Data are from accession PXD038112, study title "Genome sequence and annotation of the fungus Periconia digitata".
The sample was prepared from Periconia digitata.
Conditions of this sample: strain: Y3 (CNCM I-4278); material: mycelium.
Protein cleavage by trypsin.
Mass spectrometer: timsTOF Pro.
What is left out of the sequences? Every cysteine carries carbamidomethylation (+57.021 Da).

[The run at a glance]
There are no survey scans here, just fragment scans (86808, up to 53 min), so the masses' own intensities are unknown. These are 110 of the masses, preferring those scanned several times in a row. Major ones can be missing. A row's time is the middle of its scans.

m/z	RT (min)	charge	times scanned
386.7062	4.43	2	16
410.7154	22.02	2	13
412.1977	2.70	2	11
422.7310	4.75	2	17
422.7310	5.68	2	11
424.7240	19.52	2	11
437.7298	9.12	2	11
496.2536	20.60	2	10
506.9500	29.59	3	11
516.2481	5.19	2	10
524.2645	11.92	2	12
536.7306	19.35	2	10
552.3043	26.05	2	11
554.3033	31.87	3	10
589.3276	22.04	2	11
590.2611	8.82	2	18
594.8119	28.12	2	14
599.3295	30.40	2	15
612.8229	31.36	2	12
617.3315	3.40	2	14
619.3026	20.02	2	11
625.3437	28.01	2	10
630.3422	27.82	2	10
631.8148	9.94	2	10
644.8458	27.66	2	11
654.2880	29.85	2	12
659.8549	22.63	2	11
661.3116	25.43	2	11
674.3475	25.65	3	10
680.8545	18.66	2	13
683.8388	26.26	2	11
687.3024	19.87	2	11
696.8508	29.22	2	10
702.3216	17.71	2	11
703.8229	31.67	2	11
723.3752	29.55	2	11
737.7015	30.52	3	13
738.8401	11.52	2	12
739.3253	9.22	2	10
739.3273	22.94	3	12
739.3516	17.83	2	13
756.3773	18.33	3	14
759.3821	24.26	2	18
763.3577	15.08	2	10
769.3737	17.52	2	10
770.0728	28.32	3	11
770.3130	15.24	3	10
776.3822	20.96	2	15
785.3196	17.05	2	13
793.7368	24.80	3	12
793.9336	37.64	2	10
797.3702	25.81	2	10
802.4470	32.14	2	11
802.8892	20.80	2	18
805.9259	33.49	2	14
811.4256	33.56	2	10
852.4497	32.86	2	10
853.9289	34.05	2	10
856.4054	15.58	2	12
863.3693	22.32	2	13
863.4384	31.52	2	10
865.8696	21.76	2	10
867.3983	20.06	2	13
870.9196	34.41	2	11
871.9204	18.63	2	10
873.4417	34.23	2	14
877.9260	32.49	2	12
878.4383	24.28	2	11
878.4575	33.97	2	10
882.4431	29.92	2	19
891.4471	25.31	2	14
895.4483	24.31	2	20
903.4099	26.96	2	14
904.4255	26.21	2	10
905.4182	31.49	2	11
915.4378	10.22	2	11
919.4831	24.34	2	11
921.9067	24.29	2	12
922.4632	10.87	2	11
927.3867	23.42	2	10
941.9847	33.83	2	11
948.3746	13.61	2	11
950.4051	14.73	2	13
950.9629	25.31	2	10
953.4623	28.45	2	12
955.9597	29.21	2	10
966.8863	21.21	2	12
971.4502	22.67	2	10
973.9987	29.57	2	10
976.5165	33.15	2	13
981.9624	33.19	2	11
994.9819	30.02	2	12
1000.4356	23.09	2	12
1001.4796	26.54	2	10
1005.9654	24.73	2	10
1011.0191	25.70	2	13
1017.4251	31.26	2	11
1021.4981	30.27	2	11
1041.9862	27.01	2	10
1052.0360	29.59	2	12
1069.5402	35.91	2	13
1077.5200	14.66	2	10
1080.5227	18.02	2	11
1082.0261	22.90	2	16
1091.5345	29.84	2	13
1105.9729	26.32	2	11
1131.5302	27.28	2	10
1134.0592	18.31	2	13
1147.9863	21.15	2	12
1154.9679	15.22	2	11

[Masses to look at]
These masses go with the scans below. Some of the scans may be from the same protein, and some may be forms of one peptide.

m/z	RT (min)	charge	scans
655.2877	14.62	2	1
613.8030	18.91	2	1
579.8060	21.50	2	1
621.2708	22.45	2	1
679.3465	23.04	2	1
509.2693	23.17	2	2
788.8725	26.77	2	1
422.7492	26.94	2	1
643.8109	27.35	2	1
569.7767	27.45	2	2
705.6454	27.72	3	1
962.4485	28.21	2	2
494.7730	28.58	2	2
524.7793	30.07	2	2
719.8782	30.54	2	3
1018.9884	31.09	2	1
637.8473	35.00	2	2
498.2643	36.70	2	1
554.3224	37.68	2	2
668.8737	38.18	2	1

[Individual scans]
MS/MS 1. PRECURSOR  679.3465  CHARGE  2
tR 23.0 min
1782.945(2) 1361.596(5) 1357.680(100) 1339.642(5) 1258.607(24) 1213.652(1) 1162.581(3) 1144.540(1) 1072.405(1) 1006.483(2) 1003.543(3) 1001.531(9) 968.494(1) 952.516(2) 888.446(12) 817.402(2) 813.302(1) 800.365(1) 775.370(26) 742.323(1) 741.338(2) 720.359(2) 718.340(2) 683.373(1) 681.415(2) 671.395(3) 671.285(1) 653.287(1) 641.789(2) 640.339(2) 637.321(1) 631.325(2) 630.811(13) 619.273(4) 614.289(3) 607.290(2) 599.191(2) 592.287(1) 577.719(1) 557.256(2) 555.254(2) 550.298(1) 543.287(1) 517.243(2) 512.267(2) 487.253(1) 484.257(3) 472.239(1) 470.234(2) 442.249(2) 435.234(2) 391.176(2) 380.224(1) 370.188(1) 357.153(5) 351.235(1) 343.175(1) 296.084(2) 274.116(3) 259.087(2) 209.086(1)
Peak labels:
mz,ion
357.153,b3
470.234,b4
484.257,internal PCII
619.273,y5
640.339,b6
718.340,y6
775.370,y7
888.446,y8
1001.531,y9
1144.540,y10-17
1258.607,y11
1357.680,precursor
Proposed sequence: VPCIIGVNSNER (secure, 99%)

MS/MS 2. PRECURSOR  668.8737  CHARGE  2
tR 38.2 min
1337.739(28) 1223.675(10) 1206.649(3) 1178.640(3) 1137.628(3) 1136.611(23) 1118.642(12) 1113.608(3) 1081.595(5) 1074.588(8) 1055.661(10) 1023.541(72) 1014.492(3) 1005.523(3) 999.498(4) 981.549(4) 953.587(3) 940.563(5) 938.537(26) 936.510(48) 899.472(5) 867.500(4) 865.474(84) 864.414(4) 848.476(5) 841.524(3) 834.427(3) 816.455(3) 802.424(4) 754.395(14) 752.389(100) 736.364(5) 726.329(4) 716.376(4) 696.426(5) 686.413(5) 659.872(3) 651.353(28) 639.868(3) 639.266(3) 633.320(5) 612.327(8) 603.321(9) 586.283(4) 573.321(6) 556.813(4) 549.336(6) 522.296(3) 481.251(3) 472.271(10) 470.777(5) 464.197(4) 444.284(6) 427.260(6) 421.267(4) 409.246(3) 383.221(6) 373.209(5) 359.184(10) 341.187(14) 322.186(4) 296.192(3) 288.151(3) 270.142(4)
Peak labels:
mz,ion
296.192,b3-18
322.186,y2
373.209,internal SALT
383.221,b4-18
472.271,b5
522.296,y4
603.321,y11-18^2
612.327,y11^2
633.320,y5-18
651.353,y5
659.872,precursor-18^2
686.413,b7
752.389,y6
865.474,y7
936.510,y8
1005.523,y9-18
1023.541,y9
1118.642,y10-18
1136.611,y10
1206.649,y11-17
1223.675,y11
Proposed sequence: ISLSALTETVFR (secure, 99%)

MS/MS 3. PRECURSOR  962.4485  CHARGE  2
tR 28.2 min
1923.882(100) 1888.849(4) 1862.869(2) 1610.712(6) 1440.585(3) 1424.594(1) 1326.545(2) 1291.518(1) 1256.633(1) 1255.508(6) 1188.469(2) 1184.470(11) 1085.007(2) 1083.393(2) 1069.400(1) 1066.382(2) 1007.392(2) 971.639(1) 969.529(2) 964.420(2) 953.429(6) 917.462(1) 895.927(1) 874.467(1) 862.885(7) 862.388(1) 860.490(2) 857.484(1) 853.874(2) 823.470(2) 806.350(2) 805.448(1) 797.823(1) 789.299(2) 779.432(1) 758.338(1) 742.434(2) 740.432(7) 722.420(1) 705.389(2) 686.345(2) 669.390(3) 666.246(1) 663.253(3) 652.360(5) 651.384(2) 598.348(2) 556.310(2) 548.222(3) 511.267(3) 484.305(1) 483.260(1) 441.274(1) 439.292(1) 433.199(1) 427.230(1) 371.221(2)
Peak labels:
mz,ion
433.199,y3
484.305,b5
548.222,y4
598.348,b6
651.384,b7-18
652.360,b7-17
663.253,y5
669.390,b7
722.420,b8-18
740.432,b8
823.470,b9-18
853.874,y15-17^2
862.388,y15^2
953.429,precursor-18^2
969.529,b10
1066.382,y8-17
1184.470,y9
1255.508,y10
1326.545,y11
1440.585,y12
1610.712,y14
1923.882,precursor
Proposed sequence: VTIGLNAATQYEDDEER (secure, 99%)

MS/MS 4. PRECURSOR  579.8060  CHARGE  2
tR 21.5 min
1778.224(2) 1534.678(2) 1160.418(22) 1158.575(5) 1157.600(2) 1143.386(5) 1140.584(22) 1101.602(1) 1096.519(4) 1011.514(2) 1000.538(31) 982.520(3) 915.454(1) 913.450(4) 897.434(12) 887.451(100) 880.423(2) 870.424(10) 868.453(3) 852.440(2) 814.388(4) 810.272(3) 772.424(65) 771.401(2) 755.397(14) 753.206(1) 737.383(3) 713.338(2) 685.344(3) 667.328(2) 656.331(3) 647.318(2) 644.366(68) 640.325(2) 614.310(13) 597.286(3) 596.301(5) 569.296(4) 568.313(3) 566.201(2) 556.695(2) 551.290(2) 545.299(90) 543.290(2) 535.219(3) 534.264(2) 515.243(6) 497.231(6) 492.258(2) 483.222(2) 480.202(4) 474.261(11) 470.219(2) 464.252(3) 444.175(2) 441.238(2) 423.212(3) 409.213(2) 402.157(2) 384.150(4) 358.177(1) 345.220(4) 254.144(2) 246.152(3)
Peak labels:
mz,ion
246.152,y2
254.144,b3-18
345.220,y3
474.261,y4
492.258,y9-17^2
497.231,b5-18
515.243,b5
545.299,y5
551.290,y10^2
596.301,b6-18
597.286,b6-17
614.310,b6
644.366,y6
667.328,b7-18
685.344,b7
755.397,y7-17
772.424,y7
814.388,b8
870.424,y8-17
887.451,y8
913.450,b9
982.520,y9-18
1000.538,y9
1101.602,y10
Proposed sequence: GTIDQVAEVAR (secure, 99%)

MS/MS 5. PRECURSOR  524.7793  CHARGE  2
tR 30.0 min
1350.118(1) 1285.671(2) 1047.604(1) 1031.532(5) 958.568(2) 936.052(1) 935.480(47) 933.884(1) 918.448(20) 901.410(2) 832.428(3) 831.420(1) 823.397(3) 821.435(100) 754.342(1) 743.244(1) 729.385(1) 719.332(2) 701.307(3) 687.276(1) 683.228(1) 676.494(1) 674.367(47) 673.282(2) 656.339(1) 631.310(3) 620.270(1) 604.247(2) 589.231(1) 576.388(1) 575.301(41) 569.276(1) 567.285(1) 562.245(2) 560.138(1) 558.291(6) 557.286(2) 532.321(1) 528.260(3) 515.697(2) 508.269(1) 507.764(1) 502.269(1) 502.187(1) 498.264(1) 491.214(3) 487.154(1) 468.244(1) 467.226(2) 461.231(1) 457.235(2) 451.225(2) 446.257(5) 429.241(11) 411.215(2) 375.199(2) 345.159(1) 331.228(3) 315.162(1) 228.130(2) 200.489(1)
Peak labels:
mz,ion
228.130,b2
331.228,y3
375.199,b3
411.215,y7^2
446.257,y4
457.235,b4-17
468.244,y8^2
491.214,internal FVED
557.286,y5-18
575.301,y5
674.367,y6
701.307,b6-17
821.435,y7
831.420,b7
918.448,y8-17
935.480,y8
Proposed sequence: LNFVEDLAK (secure, 99%)

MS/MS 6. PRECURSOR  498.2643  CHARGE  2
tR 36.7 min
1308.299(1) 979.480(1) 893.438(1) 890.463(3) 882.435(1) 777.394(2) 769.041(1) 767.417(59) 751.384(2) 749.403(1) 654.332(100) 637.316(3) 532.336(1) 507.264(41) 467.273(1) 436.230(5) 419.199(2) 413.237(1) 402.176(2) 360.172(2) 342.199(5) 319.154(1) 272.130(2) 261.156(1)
Peak labels:
mz,ion
261.156,internal LF
272.130,y2-17
319.154,y5-17^2
342.199,b3
419.199,y3-17
436.230,y3
507.264,y4
654.332,y5
767.417,y6
Proposed sequence: DLLFAFNR (secure, 99%)

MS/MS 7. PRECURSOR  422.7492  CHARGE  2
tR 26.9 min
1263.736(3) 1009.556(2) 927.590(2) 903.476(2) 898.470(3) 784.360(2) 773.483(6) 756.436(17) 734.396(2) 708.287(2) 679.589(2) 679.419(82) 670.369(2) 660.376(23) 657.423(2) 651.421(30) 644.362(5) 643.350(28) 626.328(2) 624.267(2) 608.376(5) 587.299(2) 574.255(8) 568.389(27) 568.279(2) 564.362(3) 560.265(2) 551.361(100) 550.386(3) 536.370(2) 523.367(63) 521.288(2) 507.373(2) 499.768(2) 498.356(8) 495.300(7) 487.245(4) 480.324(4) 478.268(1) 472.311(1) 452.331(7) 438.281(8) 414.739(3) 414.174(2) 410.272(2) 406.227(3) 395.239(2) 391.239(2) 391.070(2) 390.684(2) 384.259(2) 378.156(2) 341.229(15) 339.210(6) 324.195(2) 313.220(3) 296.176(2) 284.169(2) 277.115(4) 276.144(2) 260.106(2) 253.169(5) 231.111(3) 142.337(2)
Peak labels: no assignments
Proposed sequence: no confident match

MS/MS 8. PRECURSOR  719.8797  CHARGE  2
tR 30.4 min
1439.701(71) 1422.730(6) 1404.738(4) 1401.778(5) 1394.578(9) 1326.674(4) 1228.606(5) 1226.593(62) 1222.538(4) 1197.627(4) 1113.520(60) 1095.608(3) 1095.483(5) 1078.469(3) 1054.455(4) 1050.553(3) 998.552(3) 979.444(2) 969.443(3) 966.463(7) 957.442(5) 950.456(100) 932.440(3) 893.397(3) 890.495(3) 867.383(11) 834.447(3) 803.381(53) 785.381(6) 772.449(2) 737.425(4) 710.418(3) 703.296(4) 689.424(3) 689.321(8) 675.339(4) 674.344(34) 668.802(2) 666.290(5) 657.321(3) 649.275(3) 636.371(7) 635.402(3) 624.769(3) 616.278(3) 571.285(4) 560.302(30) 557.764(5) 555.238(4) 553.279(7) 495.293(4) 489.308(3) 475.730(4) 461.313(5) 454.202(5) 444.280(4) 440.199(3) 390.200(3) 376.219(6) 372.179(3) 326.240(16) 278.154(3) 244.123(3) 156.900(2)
Peak labels:
mz,ion
326.240,b3
376.219,internal VLY
461.313,a4
475.730,y8^2
489.308,b4
560.302,y5
636.371,b5
657.321,y6-17
674.344,y6
785.381,y7-18
803.381,y7
932.440,y8-18
950.456,y8
1113.520,y9
1226.593,y10
Proposed sequence: LVLYFENPQSTK (secure, 99%)

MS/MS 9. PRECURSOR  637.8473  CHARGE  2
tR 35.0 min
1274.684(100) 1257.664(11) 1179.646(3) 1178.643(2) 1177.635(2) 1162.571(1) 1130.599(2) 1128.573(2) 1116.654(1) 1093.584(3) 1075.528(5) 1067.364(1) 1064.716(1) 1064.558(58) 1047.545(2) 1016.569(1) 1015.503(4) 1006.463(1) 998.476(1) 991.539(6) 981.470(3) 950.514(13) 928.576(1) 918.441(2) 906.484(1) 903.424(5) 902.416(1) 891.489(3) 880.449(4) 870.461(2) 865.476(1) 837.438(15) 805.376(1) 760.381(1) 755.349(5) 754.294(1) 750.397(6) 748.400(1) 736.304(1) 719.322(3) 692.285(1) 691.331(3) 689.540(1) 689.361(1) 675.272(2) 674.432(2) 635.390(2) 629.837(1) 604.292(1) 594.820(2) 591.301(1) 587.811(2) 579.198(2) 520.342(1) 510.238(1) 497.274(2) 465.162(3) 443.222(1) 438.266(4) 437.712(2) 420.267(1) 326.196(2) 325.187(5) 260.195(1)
Peak labels:
mz,ion
260.195,y2
325.187,b3
438.266,b4
520.342,y4
750.397,y6
755.349,b7
837.438,y7
902.416,b8
950.514,y8
998.476,b9-17
1015.503,b9
1047.545,y9-17
1064.558,y9
1128.573,b10
1177.635,y10
1178.643,y10 iso1
1179.646,y10 iso2
1274.684,precursor
Proposed sequence: PINISDDFILK (secure, 99%)

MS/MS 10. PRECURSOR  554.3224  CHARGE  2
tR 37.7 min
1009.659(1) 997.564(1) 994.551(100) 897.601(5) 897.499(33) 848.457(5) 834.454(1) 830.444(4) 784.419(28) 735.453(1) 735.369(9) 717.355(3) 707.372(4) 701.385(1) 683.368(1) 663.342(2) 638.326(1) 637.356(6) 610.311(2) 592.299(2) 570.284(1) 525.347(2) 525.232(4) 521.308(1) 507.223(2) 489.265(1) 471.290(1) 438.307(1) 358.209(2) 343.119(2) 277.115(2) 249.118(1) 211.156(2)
Peak labels:
mz,ion
277.115,internal FE
358.209,internal PLF
471.290,b4
489.265,y8-17^2
525.232,internal FETF
637.356,y5
683.368,b6-18
701.385,b6
735.369,internal PLFETF
784.419,y6
830.444,b7-18
848.457,b7
897.499,y7
994.551,y8
Proposed sequence: IPLFETFIK (secure, 99%)

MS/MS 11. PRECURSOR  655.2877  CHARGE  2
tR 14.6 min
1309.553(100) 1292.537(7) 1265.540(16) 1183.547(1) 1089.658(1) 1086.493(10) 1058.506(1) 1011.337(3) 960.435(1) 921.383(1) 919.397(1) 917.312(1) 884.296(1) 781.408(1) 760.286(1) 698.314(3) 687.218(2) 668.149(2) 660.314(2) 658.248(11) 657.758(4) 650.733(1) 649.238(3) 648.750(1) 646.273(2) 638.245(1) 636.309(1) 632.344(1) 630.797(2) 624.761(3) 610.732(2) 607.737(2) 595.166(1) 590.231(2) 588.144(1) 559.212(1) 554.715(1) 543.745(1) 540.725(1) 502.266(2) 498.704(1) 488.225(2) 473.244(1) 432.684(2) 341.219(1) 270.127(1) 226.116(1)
Peak labels: no assignments
Proposed sequence: not identified

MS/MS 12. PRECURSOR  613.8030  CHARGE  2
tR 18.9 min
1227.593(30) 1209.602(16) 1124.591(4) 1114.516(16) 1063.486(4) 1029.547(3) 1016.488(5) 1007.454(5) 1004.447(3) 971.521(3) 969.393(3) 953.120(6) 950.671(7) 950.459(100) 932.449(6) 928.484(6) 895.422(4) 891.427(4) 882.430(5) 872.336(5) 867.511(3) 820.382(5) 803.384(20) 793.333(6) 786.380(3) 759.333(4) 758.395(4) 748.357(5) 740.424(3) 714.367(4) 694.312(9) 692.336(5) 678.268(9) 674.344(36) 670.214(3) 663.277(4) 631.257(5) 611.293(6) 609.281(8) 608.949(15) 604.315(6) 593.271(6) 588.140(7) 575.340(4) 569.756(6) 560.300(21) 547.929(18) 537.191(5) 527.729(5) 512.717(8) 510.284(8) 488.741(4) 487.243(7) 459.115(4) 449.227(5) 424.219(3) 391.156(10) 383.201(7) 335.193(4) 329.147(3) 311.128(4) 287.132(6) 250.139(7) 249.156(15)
Compared with scan 8, this peptide measures about 212.15 Da lighter. The peaks in common include scan 8's y5, y6, y7 and y8. Shifted by that mass: scan 8's b5 to 424.219 (b3 here).
Peak labels:
mz,ion
249.156,a2
335.193,y3
391.156,internal FEN
424.219,b3
560.300,y5
674.344,y6
803.384,y7
932.449,y8-18
950.459,y8
1063.486,b9-17
Proposed sequence: LYFENPQSTK (secure, 99%)

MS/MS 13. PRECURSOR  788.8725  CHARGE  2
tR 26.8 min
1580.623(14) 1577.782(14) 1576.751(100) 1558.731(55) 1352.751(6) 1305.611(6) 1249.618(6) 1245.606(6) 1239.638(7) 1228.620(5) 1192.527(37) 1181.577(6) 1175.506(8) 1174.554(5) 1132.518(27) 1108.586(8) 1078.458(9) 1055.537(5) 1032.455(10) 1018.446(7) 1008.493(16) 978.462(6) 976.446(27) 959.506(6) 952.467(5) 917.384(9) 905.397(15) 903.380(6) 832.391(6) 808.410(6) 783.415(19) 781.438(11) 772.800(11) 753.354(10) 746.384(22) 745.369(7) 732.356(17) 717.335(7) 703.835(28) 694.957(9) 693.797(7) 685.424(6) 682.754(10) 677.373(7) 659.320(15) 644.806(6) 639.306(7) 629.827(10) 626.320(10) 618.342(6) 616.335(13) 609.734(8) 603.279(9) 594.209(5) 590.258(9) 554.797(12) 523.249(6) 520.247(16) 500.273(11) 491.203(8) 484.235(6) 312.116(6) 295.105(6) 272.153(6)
Peak labels:
mz,ion
500.273,b5
616.335,y6
644.806,y12-17^2
703.835,y13^2
745.369,y7
753.354,y14^2
832.391,b8
905.397,y8
976.446,y9
1018.446,b10
1174.554,b12
1175.506,y11-17
1192.527,y11
1305.611,y12
1576.751,precursor
Proposed sequence: AVTLDTACEGGVDLR (secure, 99%)

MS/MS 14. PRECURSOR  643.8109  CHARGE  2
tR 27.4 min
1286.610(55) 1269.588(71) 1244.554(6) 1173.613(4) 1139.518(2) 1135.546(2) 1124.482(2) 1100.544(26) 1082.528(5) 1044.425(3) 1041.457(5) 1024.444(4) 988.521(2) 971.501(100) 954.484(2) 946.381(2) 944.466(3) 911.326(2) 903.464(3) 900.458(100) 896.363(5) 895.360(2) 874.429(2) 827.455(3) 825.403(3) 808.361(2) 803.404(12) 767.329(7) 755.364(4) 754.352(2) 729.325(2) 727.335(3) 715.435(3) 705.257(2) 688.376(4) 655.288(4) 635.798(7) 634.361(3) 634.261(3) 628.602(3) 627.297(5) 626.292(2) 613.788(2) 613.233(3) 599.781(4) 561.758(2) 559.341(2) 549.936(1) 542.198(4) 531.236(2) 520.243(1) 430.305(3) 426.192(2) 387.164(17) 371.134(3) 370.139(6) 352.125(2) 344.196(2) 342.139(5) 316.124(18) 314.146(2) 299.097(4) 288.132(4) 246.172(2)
Peak labels:
mz,ion
288.132,a2
316.124,b2
387.164,b3
430.305,y4
559.341,y5
655.288,internal PDEEAL
688.376,y6
803.404,y7
900.458,y8
954.484,y9-17
971.501,y9
1041.457,b9
1082.528,y10-18
1100.544,y10
1286.610,precursor
Proposed sequence: WEAPDEEALVK (secure, 99%)

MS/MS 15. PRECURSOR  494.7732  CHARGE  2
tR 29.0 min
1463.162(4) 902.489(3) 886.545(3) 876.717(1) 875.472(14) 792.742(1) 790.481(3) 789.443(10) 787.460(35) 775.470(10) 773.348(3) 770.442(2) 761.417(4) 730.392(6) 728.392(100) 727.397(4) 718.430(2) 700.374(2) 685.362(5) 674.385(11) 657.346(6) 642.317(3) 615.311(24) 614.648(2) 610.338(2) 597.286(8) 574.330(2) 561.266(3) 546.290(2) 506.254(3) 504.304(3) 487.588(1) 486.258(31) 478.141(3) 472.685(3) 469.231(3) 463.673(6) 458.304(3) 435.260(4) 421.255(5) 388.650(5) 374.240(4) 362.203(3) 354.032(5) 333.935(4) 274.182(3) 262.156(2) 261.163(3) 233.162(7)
Peak labels:
mz,ion
233.162,a2
261.163,b2
274.182,y2
374.240,b3
486.258,y4
615.311,y5
728.392,y6
875.472,y7
Proposed sequence: LFLEPDVR (secure, 98%)

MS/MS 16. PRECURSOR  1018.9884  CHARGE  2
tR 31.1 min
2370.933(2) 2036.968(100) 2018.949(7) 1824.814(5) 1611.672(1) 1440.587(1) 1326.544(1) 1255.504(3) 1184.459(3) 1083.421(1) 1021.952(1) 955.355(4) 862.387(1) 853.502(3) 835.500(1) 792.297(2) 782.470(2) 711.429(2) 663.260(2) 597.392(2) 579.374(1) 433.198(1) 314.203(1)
Against scan 3, the neutral mass is about 113.08 Da heavier. The peaks in common include that scan's y3, y5, y9, y10, y11, y12 and y15^2. Moved by the same mass: that scan's b5 to 597.392 (b6 here), b6 to 711.429 (b7 here), b7 to 782.470 (b8 here), b8 to 853.502 (b9 here).
Peak labels:
mz,ion
314.203,b3
433.198,y3
579.374,b6-18
597.392,b6
663.260,y5
711.429,b7
782.470,b8
792.297,y6
835.500,b9-18
853.502,b9
862.387,y15^2
955.355,y7
1083.421,y8
1184.459,y9
1255.504,y10
1326.544,y11
1440.587,y12
1824.814,y16
2036.968,precursor
Proposed sequence: LVTIGLNAATQYEDDEER (secure, 99%)

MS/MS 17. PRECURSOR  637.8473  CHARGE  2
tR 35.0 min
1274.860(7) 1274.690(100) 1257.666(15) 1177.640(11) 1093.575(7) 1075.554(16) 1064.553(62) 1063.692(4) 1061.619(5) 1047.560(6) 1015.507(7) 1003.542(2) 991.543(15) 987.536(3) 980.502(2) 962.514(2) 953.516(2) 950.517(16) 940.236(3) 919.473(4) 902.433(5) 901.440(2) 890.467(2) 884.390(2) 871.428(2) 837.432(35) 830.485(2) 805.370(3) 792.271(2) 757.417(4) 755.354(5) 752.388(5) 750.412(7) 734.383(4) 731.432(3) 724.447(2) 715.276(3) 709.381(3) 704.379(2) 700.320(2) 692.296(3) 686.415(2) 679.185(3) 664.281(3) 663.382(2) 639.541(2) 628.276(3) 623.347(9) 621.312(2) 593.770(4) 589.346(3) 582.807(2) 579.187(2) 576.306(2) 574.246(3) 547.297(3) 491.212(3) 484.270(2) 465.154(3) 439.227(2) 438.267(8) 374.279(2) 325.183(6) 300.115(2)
Same precursor as scan 9 and at about the same time. The peaks in common include that scan's b7, b8, b9, y6, y7, y8, y9 and y10.
Peak labels:
mz,ion
325.183,b3
438.267,b4
491.212,internal DDFI
750.412,y6
755.354,b7
837.432,y7
902.433,b8
950.517,y8
1015.507,b9
1064.553,y9
1177.640,y10
1274.690,precursor
Proposed sequence: PINISDDFILK (secure, 99%)

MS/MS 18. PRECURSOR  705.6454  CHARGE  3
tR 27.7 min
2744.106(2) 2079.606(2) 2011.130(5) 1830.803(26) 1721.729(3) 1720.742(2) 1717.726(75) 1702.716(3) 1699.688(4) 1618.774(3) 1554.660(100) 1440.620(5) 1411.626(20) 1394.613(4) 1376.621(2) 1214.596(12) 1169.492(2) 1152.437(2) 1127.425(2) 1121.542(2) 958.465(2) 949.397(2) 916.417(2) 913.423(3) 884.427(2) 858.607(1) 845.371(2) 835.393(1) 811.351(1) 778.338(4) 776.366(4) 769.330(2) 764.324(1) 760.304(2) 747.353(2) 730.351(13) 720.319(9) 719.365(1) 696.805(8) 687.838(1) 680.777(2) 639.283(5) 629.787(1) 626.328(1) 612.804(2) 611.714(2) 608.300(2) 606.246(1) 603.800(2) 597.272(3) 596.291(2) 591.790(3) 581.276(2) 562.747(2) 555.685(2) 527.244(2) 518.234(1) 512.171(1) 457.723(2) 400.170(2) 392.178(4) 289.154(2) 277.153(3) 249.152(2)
Peak labels: no assignments
Proposed sequence: no peptide assigned

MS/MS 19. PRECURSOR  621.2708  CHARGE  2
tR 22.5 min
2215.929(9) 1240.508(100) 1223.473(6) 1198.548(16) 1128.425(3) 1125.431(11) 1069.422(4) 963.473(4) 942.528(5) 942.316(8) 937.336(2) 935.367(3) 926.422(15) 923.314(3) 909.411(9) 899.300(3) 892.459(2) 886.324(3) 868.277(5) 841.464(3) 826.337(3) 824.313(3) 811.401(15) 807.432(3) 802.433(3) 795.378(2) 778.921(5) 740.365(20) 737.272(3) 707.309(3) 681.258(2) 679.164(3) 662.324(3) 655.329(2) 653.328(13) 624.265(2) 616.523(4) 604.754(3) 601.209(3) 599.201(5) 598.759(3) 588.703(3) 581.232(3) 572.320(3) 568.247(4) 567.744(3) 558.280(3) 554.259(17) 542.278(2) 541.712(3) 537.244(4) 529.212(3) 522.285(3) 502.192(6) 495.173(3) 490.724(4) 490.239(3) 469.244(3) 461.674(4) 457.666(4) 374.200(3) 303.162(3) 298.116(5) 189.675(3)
Peak labels:
mz,ion
298.116,b2-18
303.162,y3
461.674,b8-17^2
502.192,b4
537.244,y5-17
554.259,y5
653.328,y6
740.365,y7
811.401,y8
909.411,y9-17
926.422,y9
Proposed sequence: EWDASVNHLGN (secure, 99%)

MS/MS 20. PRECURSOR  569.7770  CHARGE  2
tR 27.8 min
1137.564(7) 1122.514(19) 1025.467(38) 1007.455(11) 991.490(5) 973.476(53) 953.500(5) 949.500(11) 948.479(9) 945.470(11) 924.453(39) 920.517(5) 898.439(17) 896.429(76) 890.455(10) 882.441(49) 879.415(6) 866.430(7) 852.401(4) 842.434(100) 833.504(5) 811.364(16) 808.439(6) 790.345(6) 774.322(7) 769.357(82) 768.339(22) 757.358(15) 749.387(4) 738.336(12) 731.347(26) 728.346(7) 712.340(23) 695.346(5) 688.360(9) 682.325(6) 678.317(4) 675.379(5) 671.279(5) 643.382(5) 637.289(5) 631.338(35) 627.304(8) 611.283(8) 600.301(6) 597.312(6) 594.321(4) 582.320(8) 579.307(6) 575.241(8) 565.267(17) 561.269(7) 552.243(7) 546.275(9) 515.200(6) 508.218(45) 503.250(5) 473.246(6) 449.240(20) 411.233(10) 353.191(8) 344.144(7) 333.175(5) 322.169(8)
Peak labels:
mz,ion
508.218,y5
561.269,precursor-17^2
631.338,b5
671.279,y6
768.339,y7
842.434,b8
896.429,y8
973.476,b9
1007.455,y9-18
1025.467,y9
Proposed sequence: LEKPYPGGMF (secure, 99%)

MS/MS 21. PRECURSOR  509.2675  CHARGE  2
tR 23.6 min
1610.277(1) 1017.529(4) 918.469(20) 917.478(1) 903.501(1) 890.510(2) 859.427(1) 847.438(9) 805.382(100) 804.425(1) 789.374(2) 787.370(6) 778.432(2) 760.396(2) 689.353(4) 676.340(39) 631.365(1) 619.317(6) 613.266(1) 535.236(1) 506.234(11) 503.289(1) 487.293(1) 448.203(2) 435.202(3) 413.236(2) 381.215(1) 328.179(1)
Peak labels:
mz,ion
381.215,b4-18
413.236,internal LEGL
435.202,y3
506.234,y4
619.317,y5
676.340,y6
787.370,y7-18
805.382,y7
918.469,y8
1017.529,precursor
Proposed sequence: VLEGLAMER (secure, 99%)

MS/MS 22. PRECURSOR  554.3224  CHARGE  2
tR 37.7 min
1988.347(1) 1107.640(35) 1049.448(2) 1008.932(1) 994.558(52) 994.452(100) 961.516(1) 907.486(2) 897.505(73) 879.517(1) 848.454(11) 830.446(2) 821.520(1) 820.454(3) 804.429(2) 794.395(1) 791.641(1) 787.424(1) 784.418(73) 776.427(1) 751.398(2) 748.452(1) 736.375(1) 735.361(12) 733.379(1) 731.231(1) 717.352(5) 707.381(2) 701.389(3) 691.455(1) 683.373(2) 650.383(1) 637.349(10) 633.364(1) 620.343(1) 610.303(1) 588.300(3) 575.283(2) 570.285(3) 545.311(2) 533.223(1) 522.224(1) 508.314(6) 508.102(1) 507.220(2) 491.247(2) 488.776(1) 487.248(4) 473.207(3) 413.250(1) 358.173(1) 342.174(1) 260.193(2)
Same precursor as scan 10 and at about the same time. Shared peaks include scan 10's b6, b7, y5, y6, y7 and y8.
Peak labels:
mz,ion
260.193,y2
488.776,y8-18^2
491.247,internal LFET
508.314,y4
545.311,precursor-18^2
588.300,internal PLFET
637.349,y5
683.373,b6-18
701.389,b6
784.418,y6
820.454,a7
830.446,b7-18
848.454,b7
897.505,y7
994.558,y8
1107.640,precursor
Proposed sequence: IPLFETFIK (secure, 99%)

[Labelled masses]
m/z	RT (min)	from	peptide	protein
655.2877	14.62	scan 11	unassigned	-
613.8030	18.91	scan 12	LYFENPQSTK	PCI domain-containing protein (A0A9W4UPF7)
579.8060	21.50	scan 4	GTIDQVAEVAR	PCI domain-containing protein (A0A9W4UPF7)
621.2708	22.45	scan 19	EWDASVNHLGN	PCI domain-containing protein (A0A9W4UPF7)
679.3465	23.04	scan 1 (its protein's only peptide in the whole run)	VPCIIGVNSNER	dihydroneopterin aldolase (A0A9W4UEH4) (rests on one peptide)
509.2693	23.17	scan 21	VLEGLAMER	Flap endonuclease 1 (A0A9W4UEH1)
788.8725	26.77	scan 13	AVTLDTACEGGVDLR	CENP-V/GFA domain-containing protein (A0A9W4U587)
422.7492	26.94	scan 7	unassigned	-
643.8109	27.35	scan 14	WEAPDEEALVK	Flap endonuclease 1 (A0A9W4UEH1)
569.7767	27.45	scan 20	LEKPYPGGMF	CENP-V/GFA domain-containing protein (A0A9W4U587)
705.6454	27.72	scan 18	unassigned	-
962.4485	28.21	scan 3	VTIGLNAATQYEDDEER	PCI domain-containing protein (A0A9W4UPF7)
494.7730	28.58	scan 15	LFLEPDVR	Flap endonuclease 1 (A0A9W4UEH1)
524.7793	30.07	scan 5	LNFVEDLAK	PCI domain-containing protein (A0A9W4UPF7)
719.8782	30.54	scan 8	LVLYFENPQSTK	PCI domain-containing protein (A0A9W4UPF7)
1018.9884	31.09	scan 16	LVTIGLNAATQYEDDEER	PCI domain-containing protein (A0A9W4UPF7)
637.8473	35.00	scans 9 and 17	PINISDDFILK	CENP-V/GFA domain-containing protein (A0A9W4U587)
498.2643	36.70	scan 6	DLLFAFNR	PCI domain-containing protein (A0A9W4UPF7)
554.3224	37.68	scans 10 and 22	IPLFETFIK	PCI domain-containing protein (A0A9W4UPF7)
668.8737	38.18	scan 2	ISLSALTETVFR	PCI domain-containing protein (A0A9W4UPF7)

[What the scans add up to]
- Scans 2, 3, 4, 5, 6, 8, 10, 12, 16, 19 and 22: 10 peptides of PCI domain-containing protein (PDIGIT_LOCUS12183, A0A9W4UPF7). These scans cover residues 46-57, 60-68, 79-105, 241-248, 278-289, 328-338 and 361-371 of its 383 residues.
- Scans 9, 13, 17 and 20: 3 peptides of CENP-V/GFA domain-containing protein (PDIGIT_LOCUS2513, A0A9W4U587). These scans cover residues 58-68, 156-170 and 194-203 of its 203 residues.
- Scans 14, 15 and 21: 3 peptides of Flap endonuclease 1 (PDIGIT_LOCUS8017, A0A9W4UEH1). These scans cover residues 212-220, 283-290 and 301-311 of its 393 residues.